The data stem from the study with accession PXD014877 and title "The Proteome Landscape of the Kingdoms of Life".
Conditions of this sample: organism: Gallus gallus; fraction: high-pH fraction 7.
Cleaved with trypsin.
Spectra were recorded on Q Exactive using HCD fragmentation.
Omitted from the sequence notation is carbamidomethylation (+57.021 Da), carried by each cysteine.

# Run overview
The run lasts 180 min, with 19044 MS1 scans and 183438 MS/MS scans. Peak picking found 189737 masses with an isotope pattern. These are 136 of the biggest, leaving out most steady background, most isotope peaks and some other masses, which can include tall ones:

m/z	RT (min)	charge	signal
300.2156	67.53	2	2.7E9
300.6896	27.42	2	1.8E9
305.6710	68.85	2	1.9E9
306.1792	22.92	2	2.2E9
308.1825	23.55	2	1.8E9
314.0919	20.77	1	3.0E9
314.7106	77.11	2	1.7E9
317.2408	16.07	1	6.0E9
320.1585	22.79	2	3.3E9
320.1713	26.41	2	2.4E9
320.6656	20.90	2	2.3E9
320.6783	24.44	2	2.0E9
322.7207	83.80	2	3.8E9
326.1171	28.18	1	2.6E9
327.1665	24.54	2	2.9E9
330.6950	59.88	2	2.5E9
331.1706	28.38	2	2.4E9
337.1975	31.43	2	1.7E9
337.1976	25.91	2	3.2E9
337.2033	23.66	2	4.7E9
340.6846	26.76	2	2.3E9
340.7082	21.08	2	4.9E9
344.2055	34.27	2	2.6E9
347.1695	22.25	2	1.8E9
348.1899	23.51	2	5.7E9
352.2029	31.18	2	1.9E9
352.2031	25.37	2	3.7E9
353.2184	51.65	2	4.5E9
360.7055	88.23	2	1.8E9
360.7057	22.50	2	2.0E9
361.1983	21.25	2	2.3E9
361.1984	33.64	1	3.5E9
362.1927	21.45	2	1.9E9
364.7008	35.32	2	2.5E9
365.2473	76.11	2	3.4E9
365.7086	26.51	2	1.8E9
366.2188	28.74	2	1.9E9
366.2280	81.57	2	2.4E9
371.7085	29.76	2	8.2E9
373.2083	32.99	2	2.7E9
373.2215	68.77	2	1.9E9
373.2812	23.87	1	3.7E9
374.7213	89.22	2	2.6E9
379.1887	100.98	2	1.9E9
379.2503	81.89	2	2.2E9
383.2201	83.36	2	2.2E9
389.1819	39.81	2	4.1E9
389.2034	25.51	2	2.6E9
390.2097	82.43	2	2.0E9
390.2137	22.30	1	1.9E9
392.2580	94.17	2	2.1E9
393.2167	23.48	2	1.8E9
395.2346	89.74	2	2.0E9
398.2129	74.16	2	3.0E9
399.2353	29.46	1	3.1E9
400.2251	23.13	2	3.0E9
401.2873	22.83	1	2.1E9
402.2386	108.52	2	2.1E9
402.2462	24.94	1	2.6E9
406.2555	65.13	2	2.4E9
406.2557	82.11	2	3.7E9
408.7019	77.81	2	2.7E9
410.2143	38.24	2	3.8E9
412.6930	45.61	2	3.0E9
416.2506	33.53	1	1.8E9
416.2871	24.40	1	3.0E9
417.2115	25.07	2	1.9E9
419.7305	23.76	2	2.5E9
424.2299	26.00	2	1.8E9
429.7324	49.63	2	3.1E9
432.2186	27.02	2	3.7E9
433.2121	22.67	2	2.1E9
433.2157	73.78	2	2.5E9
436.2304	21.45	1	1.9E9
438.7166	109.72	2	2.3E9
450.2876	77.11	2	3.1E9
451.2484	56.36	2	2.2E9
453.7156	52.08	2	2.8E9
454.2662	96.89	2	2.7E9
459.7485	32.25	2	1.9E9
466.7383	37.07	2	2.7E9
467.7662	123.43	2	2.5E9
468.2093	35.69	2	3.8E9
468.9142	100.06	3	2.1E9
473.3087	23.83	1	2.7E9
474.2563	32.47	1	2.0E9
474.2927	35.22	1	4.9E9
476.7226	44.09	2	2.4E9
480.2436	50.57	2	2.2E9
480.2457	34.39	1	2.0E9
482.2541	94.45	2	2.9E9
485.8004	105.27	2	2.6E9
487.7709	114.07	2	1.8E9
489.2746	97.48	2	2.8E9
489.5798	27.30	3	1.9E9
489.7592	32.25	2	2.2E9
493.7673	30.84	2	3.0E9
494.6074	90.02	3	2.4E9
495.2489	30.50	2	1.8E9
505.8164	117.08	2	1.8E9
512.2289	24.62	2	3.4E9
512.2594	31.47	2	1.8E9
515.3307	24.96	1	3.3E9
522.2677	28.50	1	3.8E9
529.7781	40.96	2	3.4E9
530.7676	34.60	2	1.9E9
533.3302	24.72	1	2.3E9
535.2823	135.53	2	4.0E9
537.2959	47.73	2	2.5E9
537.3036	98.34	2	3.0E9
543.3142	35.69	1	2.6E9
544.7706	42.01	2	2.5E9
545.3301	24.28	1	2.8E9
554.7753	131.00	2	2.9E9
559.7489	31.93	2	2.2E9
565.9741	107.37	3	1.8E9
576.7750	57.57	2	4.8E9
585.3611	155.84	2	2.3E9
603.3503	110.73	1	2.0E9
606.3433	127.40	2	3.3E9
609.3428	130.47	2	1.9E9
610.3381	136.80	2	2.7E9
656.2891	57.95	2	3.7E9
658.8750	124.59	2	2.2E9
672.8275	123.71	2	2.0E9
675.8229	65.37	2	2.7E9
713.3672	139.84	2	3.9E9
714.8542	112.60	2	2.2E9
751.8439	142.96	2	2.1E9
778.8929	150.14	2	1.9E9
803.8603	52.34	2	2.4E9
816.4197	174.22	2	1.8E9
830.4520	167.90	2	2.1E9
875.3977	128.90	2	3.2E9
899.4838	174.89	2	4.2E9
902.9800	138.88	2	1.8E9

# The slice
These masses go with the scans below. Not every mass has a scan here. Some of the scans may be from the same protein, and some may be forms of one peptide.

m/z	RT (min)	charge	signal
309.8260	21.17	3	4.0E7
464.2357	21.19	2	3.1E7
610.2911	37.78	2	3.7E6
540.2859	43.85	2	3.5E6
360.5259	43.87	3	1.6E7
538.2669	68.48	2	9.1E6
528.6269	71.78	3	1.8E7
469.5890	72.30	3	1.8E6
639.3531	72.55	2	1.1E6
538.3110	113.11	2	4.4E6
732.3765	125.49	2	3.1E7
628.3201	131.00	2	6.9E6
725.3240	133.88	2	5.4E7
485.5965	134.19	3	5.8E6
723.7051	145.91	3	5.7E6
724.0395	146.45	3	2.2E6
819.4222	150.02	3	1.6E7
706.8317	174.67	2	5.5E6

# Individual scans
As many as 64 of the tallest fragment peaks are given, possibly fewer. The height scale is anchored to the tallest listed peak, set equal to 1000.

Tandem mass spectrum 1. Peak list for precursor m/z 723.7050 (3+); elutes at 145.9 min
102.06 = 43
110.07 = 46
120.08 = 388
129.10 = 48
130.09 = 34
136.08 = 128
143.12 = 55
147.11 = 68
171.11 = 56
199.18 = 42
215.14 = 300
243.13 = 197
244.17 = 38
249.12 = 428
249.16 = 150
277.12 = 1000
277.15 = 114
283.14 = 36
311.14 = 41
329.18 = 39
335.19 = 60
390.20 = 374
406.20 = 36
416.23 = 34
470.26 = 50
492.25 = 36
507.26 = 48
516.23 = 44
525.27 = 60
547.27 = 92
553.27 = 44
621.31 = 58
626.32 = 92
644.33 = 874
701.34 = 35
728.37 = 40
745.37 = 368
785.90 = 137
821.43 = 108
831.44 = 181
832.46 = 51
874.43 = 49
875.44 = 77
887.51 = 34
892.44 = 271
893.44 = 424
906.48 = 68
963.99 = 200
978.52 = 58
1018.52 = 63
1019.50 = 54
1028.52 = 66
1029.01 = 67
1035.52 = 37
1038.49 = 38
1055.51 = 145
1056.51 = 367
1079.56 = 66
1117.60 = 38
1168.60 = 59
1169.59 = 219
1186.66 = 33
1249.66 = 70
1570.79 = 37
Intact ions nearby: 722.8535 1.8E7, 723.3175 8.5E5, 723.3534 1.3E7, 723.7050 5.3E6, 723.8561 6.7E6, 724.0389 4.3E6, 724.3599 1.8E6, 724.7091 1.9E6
First choice: IEN[Deamidated]GIAPSHGLTFPINSCLK
How sure: very strong, 99%
Peak assignments:
Imm-E	102.06
Imm-H	110.07
Imm-F	120.08
y1-18	129.10
y1-17	130.09
y1	147.11
a2	215.14
b2	243.13
y7^2	416.23
y4	507.26
y5	621.31
y13-18^2	728.37
y14^2	785.90
y15^2	821.43
y7	831.44
b17^2	875.44
y17^2	906.48
y18^2	963.99
y8	978.52
y19-18^2	1019.50
y19^2	1028.52
y9	1079.56
y11	1249.66
y14	1570.79

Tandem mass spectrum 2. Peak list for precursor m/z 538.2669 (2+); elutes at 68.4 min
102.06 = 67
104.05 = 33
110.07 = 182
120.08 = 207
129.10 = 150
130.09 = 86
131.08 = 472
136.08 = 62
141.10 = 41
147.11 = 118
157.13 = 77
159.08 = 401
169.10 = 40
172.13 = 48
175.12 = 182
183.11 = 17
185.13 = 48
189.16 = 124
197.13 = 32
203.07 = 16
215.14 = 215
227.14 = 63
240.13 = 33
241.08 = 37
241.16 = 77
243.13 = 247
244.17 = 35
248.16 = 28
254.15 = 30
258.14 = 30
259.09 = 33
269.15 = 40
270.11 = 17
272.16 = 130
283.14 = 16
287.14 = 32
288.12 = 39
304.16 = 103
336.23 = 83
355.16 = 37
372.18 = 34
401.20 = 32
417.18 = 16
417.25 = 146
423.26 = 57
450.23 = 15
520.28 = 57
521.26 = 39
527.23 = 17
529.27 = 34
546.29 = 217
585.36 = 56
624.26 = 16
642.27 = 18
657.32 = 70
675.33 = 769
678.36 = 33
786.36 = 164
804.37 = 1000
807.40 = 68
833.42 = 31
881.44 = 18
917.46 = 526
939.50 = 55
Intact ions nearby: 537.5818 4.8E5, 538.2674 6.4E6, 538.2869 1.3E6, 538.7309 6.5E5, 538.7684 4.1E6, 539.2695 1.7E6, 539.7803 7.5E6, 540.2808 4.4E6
First choice: SALEEEIER
How sure: very strong, 99%
Peak assignments:
Imm-E	102.06
a2	131.08
internal-AL-28	157.13
b2	159.08
y1	175.12
internal-AL	185.13
internal-LE-28	215.14
internal-EE-18	241.08
internal-LE	243.13
a3	244.17
b3-18	254.15
internal-EE	259.09
b3	272.16
y2-17	287.14
y2	304.16
internal-LEE	372.18
b4	401.20
y3	417.25
y7-18^2	450.23
precursor-18^2	529.27
y4	546.29
y5-18	657.32
y5	675.33
y6-18	786.36
y6	804.37
y7	917.46

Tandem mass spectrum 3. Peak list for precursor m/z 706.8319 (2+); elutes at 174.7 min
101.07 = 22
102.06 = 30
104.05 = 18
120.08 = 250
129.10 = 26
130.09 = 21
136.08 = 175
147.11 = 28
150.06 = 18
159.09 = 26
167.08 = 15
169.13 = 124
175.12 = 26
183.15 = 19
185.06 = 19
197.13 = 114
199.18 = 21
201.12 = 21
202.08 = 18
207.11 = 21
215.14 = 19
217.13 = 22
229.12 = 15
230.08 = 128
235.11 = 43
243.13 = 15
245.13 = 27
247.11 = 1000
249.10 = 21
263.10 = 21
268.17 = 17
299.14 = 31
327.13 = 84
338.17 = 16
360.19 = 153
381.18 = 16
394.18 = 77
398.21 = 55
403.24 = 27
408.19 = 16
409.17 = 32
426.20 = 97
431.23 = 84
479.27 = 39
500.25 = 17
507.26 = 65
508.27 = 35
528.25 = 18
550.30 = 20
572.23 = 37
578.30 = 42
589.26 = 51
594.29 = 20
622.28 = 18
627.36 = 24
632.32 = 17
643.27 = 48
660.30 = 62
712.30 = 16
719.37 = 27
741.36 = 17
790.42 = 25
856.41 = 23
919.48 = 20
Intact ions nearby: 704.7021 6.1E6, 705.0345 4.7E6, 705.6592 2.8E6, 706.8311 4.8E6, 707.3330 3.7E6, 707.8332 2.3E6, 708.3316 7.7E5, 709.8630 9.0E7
First choice: DNPVYAPVYFPM
How sure: very strong, 99%
Peak assignments:
Imm-M	104.05
Imm-F	120.08
Imm-Y	136.08
y1	150.06
internal-PV-28	169.13
internal-PV	197.13
a2	202.08
internal-YA-28	207.11
internal-FP-28	217.13
b2	230.08
internal-YA	235.11
internal-FP	245.13
y2	247.11
internal-APV	268.17
a3	299.14
b3	327.13
internal-PVY	360.19
y3	394.18
a4	398.21
b4-18	408.19
b4-17	409.17
b4	426.20
internal-PVYA	431.23
internal-PVYF	507.26
b5-17	572.23
b5	589.26
b6-17	643.27
b6	660.30
b8	856.41

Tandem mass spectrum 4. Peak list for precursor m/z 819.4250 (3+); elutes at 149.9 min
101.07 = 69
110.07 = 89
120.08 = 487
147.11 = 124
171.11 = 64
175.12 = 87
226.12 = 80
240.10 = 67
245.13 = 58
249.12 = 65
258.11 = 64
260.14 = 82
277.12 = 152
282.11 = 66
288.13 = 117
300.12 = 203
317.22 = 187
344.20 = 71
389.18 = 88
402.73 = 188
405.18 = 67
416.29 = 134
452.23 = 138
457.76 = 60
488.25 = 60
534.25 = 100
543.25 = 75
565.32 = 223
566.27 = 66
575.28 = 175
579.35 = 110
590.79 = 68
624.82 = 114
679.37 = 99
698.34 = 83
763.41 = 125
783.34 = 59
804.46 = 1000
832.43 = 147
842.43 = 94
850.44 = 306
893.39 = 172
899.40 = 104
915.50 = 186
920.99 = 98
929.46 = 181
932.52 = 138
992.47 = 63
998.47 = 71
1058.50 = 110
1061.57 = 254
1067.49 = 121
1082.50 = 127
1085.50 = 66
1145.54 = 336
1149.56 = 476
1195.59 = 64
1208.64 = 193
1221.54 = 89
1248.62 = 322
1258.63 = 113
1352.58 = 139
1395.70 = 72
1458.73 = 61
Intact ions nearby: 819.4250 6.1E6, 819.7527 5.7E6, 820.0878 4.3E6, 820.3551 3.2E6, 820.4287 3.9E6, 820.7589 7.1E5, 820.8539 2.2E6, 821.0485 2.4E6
First choice: SNLHPTLSPSDVFEQPQYVGLK
How sure: strong, 90%
Peak assignments:
Imm-Q	101.07
Imm-H	110.07
Imm-F	120.08
y1	147.11
internal-GL	171.11
internal-QP	226.12
internal-EQ-18	240.10
internal-FE-28	249.12
internal-EQ	258.11
internal-FE	277.12
internal-PSD-18	282.11
internal-PSD	300.12
y3	317.22
internal-PQY	389.18
y7^2	402.73
internal-FEQ	405.18
y4	416.29
b4	452.23
internal-PQYV	488.25
b11^2	575.28
y5	579.35
b12^2	624.82
b7	763.41
y7	804.46
b8-18	832.43
b8	850.44
y8-17	915.50
y8	932.52
y9	1061.57
b11	1149.56
y10	1208.64
b12	1248.62
b13	1395.70

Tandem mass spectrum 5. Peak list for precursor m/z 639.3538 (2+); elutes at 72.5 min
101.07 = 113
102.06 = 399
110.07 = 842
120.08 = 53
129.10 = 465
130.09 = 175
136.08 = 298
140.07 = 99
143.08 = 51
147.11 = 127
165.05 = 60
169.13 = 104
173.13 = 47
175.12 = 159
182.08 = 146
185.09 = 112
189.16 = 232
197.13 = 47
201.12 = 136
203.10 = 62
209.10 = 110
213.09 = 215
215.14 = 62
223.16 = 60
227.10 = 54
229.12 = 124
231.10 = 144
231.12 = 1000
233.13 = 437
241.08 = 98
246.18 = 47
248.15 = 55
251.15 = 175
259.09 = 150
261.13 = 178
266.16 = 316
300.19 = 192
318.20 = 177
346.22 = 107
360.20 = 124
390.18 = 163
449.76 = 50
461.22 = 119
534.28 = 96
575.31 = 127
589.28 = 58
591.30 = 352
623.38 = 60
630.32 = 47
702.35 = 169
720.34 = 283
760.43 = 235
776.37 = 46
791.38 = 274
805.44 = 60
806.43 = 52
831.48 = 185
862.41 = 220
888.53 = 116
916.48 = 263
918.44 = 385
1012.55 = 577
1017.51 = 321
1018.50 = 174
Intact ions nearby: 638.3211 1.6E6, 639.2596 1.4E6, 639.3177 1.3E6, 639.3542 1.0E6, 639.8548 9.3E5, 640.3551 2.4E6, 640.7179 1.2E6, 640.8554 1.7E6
First choice: KHPELLVAHAY
How sure: very strong, 99%
Peak assignments:
Imm-E	102.06
Imm-H	110.07
Imm-Y	136.08
y1	182.08
b2-18	248.15
b2	266.16
y3	390.18
y4	461.22
y10^2	575.31
internal-PELLVA	623.38
b8	888.53
y9	1012.55

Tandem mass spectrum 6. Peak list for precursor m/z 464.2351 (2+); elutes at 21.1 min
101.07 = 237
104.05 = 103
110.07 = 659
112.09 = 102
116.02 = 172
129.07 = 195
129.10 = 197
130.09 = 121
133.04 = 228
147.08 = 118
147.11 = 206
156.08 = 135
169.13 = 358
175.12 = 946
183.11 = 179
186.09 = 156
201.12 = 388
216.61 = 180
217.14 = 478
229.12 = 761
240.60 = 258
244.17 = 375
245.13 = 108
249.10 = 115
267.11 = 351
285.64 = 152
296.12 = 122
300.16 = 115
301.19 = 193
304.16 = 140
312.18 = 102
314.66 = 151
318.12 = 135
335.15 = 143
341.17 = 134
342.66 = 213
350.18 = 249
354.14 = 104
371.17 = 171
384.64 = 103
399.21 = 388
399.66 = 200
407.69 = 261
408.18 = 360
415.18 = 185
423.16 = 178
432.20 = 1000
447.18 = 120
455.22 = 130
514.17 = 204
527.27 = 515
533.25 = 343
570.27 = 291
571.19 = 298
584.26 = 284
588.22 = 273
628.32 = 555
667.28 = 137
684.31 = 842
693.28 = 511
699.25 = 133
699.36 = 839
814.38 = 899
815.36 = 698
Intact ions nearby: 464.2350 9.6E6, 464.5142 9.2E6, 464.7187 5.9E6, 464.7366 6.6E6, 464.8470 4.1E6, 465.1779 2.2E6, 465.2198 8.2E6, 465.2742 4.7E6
First choice: LDATQSHR
How sure: very strong, 99%
Peak assignments:
Imm-Q	101.07
Imm-H	110.07
Imm-R-17	112.09
y1	175.12
a2	201.12
b2	229.12
b3	300.16
y2	312.18
y5^2	314.66
y6-18^2	341.17
y6^2	350.18
y3	399.21
y7^2	407.69
y4	527.27
y5	628.32
y6	699.36
y7	814.38
Looks chimeric with: HESCGQCTPCR, 3+, precursor 464.51. Ions: b2 267.11, y2 335.15, b3 354.14, y3 432.20, b4 514.17, y4 533.25, b5 571.19, y5 693.28

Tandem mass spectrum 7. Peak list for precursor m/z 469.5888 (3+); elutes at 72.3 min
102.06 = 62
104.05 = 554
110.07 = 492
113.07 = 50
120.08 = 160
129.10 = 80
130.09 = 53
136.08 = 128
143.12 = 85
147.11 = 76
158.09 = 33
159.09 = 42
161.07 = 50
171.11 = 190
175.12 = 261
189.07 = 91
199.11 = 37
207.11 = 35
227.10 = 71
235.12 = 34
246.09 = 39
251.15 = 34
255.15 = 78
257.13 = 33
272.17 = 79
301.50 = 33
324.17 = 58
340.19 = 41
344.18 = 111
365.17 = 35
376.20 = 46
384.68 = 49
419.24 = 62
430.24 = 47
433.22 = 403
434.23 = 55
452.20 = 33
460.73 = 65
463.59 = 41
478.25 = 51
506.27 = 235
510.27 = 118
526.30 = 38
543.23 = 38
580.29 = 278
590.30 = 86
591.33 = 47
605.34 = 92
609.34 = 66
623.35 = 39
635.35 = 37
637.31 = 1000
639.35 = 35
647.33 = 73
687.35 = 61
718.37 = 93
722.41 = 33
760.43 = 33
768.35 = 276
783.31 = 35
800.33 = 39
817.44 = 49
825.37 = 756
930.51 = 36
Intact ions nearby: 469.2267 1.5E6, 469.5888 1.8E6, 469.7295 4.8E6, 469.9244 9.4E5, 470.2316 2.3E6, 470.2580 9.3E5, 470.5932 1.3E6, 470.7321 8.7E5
First choice: HPELLVAHAYTR
How sure: very strong, 99%
Peak assignments:
Imm-E	102.06
Imm-H	110.07
Imm-Y	136.08
y1-17	158.09
y1	175.12
b2	235.12
y5^2	324.17
precursor-18^3	463.59
y4	510.27
y11^2	635.35
y5	647.33
y6	718.37
b7	760.43
y7	817.44
y8	930.51
Looks chimeric with: QHYNAGEVSFPR, 3+, precursor 468.89. Ions: y2 272.17, y3 419.24, y4 506.27, b4 543.23, y5 605.34, b7 800.33

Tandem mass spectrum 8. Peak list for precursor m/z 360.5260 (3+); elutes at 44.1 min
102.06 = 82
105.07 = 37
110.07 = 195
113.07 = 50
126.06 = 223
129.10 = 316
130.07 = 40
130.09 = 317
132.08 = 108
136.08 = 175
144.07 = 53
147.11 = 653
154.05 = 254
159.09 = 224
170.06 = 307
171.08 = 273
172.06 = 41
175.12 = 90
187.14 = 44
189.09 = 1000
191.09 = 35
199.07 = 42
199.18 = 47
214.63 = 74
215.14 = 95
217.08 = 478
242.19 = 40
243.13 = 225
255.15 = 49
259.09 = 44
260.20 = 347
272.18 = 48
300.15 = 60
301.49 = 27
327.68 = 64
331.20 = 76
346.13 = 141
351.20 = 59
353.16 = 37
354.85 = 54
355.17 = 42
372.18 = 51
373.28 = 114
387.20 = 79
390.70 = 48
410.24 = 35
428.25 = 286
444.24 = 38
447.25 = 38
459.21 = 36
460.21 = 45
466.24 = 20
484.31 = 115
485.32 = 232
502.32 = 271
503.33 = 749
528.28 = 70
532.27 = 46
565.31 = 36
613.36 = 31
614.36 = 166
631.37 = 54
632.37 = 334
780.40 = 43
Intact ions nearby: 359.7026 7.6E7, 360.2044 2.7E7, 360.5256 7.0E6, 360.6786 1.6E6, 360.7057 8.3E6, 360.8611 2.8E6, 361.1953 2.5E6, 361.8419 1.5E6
First choice: WLSQHPPSK
How sure: very strong, 99%
Peak assignments:
Imm-H	110.07
y1-18	129.10
y1-17	130.09
y1	147.11
Imm-W	159.09
y4^2	214.63
a2	272.18
y3	331.20
internal-SQH	353.16
precursor-17^3	354.85
b3	387.20
y7^2	390.70
y4-18	410.24
y4	428.25
y8^2	447.25
internal-LSQH	466.24
y5	565.31
y7	780.40

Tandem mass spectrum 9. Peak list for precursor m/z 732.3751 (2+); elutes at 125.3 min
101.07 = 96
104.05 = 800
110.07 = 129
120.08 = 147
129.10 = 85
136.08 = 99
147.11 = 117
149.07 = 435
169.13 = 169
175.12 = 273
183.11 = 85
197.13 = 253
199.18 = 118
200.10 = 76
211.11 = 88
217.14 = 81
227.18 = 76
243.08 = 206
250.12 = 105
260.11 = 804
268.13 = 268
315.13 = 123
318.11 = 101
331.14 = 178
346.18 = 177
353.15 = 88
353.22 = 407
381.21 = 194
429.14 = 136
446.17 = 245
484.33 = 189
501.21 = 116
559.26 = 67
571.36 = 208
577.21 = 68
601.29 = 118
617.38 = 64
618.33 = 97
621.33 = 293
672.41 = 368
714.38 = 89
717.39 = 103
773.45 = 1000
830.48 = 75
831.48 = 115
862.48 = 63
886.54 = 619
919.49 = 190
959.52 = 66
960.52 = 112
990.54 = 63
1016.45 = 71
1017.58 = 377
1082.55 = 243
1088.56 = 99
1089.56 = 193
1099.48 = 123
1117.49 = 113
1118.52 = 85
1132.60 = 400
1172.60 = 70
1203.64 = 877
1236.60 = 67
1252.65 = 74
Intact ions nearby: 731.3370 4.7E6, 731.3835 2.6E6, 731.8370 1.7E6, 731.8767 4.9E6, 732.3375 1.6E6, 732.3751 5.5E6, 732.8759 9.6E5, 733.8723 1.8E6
First choice: MQADMLTTSPLVR picked at isotope +1
How sure: very strong, 99%
Peak assignments:
Imm-Q	101.07
Imm-M	104.05
y1	175.12
internal-QA	200.10
b2-17	243.08
b2	260.11
internal-QAD	315.13
internal-ADM	318.11
b3	331.14
internal-MLT	346.18
b4-17	429.14
b4	446.17
y4	484.33
y5	571.36
b5	577.21
y6	672.41
y7	773.45
y8	886.54
y9	1017.58
y10	1132.60
y11	1203.64

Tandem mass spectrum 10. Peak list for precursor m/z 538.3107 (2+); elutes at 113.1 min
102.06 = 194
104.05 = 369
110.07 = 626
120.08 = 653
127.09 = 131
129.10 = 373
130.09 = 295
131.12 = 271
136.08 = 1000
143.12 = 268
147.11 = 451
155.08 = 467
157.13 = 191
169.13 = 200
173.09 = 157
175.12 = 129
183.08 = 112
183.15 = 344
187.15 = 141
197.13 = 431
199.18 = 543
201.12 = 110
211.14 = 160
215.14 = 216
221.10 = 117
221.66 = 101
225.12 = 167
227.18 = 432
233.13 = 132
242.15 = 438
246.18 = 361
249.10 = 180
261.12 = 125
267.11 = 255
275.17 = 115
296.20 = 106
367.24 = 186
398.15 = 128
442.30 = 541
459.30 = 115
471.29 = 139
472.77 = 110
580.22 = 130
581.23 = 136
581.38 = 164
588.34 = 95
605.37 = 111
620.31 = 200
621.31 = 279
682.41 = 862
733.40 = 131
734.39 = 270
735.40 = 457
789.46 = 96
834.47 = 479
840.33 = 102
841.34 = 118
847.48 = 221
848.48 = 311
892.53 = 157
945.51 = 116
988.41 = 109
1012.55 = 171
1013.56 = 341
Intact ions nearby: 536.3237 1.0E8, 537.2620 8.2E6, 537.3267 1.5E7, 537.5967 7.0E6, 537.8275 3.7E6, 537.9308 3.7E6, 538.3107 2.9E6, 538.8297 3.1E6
First choice: IQVFEALQK
How sure: very strong, 99%
Peak assignments:
Imm-E	102.06
Imm-F	120.08
y1-18	129.10
y1-17	130.09
y1	147.11
b2-17	225.12
b2	242.15
y2	275.17
y4	459.30
y8-18^2	472.77
y5	588.34
y6	735.40
y7	834.47
y8-17	945.51

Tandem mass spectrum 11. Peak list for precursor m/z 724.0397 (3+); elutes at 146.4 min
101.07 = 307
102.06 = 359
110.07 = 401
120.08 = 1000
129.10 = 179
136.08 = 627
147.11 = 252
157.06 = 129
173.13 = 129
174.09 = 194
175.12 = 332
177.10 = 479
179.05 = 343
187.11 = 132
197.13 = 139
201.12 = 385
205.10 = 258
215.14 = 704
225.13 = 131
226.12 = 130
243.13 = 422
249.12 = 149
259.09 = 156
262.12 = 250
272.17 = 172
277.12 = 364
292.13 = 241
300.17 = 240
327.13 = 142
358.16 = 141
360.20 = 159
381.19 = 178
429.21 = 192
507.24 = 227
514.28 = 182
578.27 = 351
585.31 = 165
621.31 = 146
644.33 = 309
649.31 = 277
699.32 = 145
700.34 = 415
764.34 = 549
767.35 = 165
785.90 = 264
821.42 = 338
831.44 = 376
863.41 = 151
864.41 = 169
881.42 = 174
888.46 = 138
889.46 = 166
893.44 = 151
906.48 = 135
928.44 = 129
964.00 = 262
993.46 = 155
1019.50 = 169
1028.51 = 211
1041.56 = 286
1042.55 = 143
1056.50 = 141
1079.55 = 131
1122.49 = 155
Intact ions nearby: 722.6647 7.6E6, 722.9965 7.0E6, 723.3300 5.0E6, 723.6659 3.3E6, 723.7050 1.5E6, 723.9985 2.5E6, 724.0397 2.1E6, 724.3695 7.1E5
First choice: IEN[Deamidated]GIAPSHGLTFPINSCLK picked at isotope +1
How sure: strong, 85%
Peak assignments:
Imm-E	102.06
Imm-H	110.07
Imm-F	120.08
y1-18	129.10
y1	147.11
a2	215.14
b2-18	225.13
b2	243.13
b3	358.16
y5	621.31
y14^2	785.90
y15^2	821.42
y7	831.44
y17^2	906.48
y18^2	964.00
y19-18^2	1019.50
y19^2	1028.51
y9	1079.55

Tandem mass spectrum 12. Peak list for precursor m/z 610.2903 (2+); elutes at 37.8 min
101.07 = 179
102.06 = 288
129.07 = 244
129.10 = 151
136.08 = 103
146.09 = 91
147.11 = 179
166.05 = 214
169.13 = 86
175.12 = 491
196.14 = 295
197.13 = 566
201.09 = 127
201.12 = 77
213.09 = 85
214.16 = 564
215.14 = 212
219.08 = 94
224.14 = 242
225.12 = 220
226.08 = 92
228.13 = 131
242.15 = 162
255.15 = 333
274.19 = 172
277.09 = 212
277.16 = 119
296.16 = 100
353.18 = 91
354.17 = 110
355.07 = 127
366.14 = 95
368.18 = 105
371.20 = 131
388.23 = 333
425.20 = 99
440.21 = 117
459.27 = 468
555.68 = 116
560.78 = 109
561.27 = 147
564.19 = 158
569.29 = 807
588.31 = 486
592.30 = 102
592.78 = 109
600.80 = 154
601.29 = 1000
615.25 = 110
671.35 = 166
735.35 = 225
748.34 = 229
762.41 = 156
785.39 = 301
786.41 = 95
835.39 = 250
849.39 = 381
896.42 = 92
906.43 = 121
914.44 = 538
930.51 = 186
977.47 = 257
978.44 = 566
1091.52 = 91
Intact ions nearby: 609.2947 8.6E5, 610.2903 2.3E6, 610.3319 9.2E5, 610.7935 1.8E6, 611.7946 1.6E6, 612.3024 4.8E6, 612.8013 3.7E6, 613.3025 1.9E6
First choice: QLENM[Oxidation]EANVR
How sure: very strong, 99%
Peak assignments:
a1	101.07
Imm-E	102.06
y1	175.12
internal-EA	201.09
a2	214.16
b2-18	224.14
b2-17	225.12
b2	242.15
y2	274.19
internal-M[Oxidation]E	277.09
b3-18	353.18
b3-17	354.17
b3	371.20
y3	388.23
y7^2	425.20
y4	459.27
y5	588.31
precursor-18^2	601.29
b5-17	615.25
y6-64	671.35
y6	735.35
y7-64	785.39
y7	849.39
y8-64	914.44
y8	978.44
y9	1091.52

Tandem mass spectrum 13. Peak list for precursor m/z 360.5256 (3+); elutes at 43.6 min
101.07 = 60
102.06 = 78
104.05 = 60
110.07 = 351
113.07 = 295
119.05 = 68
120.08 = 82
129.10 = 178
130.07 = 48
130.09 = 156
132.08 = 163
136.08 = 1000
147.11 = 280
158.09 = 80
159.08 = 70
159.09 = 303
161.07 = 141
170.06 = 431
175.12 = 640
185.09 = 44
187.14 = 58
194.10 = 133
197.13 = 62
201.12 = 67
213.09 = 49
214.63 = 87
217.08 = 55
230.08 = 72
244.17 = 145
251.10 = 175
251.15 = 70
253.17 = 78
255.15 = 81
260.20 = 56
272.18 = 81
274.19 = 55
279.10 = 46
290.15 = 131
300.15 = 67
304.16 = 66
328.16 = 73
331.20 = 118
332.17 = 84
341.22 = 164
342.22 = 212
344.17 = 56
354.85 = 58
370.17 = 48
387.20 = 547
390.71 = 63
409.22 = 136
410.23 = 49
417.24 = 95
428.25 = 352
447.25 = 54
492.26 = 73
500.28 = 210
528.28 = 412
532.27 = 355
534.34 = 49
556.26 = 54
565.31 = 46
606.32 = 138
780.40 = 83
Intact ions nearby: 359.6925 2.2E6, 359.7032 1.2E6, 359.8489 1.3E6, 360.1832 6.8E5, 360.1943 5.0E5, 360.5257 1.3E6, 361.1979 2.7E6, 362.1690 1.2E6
Same precursor as scan 8. Recurring here: scan 8's y1, y3, y4, y4^2, y5, y7, y7^2 and y8^2.
First choice: WLSQHPPSK
How sure: very strong, 99%
Peak assignments:
Imm-Q	101.07
Imm-H	110.07
y1-18	129.10
y1-17	130.09
y1	147.11
Imm-W	159.09
y4^2	214.63
a2	272.18
y3	331.20
internal-HPP	332.17
precursor-17^3	354.85
b3	387.20
y7^2	390.71
y4-18	410.23
y4	428.25
y8^2	447.25
y5	565.31
y7	780.40

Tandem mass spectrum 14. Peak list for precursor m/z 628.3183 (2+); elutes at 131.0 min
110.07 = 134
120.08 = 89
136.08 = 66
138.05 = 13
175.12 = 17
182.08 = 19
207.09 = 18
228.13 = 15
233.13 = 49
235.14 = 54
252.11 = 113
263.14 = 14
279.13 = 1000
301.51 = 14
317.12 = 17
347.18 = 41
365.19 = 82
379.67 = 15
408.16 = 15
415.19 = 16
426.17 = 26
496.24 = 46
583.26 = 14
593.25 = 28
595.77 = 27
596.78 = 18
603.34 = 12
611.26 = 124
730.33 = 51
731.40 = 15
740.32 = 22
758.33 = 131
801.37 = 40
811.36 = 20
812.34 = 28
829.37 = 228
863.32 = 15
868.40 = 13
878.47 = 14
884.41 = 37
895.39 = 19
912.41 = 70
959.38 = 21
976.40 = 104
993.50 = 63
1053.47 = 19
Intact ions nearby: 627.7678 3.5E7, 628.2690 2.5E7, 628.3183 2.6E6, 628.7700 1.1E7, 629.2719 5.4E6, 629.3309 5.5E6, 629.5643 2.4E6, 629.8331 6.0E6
First choice: YVDFQSVLER
How sure: strong, 90%
Peak assignments:
Imm-F	120.08
Imm-Y	136.08
y1	175.12
a2	235.14
b2	263.14
y5	603.34
y6	731.40
y7	878.47
y8	993.50

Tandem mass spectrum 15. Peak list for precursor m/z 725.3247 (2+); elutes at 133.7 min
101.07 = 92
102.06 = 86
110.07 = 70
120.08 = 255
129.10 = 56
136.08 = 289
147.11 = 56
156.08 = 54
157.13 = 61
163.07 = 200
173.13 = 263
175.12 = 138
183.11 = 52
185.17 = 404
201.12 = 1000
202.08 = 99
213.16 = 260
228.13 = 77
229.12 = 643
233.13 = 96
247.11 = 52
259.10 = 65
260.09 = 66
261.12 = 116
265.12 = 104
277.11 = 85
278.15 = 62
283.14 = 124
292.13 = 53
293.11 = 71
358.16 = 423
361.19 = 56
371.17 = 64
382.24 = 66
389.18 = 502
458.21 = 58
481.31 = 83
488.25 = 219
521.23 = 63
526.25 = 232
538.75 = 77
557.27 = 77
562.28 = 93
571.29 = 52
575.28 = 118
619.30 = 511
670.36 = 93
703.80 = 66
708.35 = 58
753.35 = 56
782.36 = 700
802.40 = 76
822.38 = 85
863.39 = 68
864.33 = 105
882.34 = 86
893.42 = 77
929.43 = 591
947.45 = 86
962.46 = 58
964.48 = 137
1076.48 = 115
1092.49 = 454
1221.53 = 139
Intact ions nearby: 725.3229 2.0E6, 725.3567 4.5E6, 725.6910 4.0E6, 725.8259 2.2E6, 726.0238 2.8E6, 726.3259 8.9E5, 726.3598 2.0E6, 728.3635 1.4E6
First choice: DLEYFYGSNWR
How sure: very strong, 99%
Peak assignments:
Imm-E	102.06
Imm-F	120.08
Imm-Y	136.08
y1	175.12
a2	201.12
internal-SN	202.08
b2	229.12
internal-GSN	259.10
internal-EY-28	265.12
internal-EY	293.11
b3	358.16
b4	521.23
y4	562.28
y5	619.30
y6	782.36
y7	929.43
y8	1092.49
y9	1221.53

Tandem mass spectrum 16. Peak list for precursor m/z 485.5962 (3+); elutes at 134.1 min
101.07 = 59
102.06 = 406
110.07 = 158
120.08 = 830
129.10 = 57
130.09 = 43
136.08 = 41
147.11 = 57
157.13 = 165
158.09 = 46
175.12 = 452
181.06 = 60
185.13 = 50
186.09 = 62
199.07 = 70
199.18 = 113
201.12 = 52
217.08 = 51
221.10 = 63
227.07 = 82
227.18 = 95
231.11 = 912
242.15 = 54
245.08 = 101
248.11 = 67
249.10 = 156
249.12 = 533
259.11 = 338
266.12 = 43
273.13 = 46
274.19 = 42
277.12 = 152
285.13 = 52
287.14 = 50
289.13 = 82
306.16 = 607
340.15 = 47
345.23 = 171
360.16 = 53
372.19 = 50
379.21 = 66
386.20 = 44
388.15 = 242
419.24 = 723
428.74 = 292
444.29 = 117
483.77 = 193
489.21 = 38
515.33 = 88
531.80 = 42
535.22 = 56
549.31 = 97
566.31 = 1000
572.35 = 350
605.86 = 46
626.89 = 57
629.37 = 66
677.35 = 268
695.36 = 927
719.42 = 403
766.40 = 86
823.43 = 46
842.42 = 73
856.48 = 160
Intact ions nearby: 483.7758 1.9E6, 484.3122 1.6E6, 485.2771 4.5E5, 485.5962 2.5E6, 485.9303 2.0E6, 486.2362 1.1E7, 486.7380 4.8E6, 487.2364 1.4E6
First choice: EDLLQHFGAVAVR
How sure: very strong, 99%
Peak assignments:
Imm-Q	101.07
a1	102.06
Imm-H	110.07
Imm-F	120.08
y1-17	158.09
y1	175.12
a2	217.08
b2-18	227.07
internal-AVA	242.15
b2	245.08
y2	274.19
b3-18	340.15
y3	345.23
internal-LQH	379.21
y8^2	428.74
y4	444.29
y5	515.33
y10^2	549.31
y6	572.35
y11^2	605.86
y7	719.42
y8	856.48

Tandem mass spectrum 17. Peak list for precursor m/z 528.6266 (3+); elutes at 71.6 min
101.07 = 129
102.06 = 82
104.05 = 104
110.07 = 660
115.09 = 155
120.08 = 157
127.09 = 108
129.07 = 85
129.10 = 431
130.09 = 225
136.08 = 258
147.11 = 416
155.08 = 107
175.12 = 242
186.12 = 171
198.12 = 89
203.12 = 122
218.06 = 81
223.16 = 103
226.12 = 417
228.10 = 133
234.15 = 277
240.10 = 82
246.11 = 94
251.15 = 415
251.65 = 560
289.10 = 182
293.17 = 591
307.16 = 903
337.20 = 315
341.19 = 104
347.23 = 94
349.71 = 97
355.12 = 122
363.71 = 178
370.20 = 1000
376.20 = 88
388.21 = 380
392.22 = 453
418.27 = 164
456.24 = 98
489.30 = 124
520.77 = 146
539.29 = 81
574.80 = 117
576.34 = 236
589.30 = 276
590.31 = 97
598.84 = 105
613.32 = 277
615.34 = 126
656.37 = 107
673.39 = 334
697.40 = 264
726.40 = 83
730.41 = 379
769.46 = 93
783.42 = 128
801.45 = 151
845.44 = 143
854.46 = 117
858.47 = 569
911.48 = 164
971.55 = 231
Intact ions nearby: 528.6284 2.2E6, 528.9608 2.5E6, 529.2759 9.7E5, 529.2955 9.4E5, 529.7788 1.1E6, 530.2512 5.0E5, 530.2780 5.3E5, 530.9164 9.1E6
First choice: HLHPQLGAGPSAALSK
How sure: very strong, 99%
Peak assignments:
Imm-Q	101.07
Imm-H	110.07
internal-GP-28	127.09
internal-GA	129.07
y1-18	129.10
y1-17	130.09
y1	147.11
internal-GP	155.08
internal-PQ-28	198.12
a2	223.16
internal-PQ	226.12
y2	234.15
b2	251.15
b5^2	307.16
y7^2	337.20
y3	347.23
b6^2	363.71
b3-18	370.20
b3	388.21
b7^2	392.22
y4	418.27
b9^2	456.24
y5	489.30
b12-18^2	574.80
y6	576.34
y13^2	598.84
b5	613.32
y7	673.39
b6	726.40
y8	730.41
b7	783.42
y9	801.45
b8	854.46
y10	858.47
b9	911.48
y11	971.55

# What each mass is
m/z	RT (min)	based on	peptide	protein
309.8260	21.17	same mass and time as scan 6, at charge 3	LDATQSHR	CCNT1
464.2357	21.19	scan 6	LDATQSHR	CCNT1
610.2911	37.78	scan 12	QLENM[Oxidation]EANVR	CCNT1
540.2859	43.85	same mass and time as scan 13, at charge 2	WLSQHPPSK	CCNT1
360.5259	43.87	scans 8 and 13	WLSQHPPSK	CCNT1
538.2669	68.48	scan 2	SALEEEIER	HMOX1
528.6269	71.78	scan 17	HLHPQLGAGPSAALSK	CCNT1
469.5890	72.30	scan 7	HPELLVAHAYTR	HMOX1
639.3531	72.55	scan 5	KHPELLVAHAY	HMOX1
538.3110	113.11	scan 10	IQVFEALQK	HMOX1
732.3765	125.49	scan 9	MQADMLTTSPLVR picked at isotope +1	HMOX1
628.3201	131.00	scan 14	YVDFQSVLER	RNPC3
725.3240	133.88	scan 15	DLEYFYGSNWR	HMOX1
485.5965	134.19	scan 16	EDLLQHFGAVAVR	RNPC3
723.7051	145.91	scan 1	IEN[Deamidated]GIAPSHGLTFPINSCLK	RNPC3
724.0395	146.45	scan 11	IEN[Deamidated]GIAPSHGLTFPINSCLK picked at isotope +1	RNPC3
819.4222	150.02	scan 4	SNLHPTLSPSDVFEQPQYVGLK	RNPC3
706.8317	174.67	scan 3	DNPVYAPVYFPM	HMOX1

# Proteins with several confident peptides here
- Scans 1, 4, 11, 14 and 16: 4 peptides of RNA-binding region-containing protein 3 (RNPC3, A0A8V0ZU58). These scans cover residues 81-93, 174-193, 335-356 and 475-484 of its 549 residues.
- Scans 2, 3, 5, 7, 9, 10 and 15: 7 peptides of Heme oxygenase 1 (HMOX1, P14791). These scans cover residues 62-70, 73-84, 95-105, 127-139, 214-222 and 265-277 of its 296 residues.
- Scans 6, 8, 12, 13 and 17: 4 peptides of Cyclin T1 (CCNT1, A0A8V0ZR75). These scans cover residues 398-414, 470-479 and 603-618 of its 791 residues.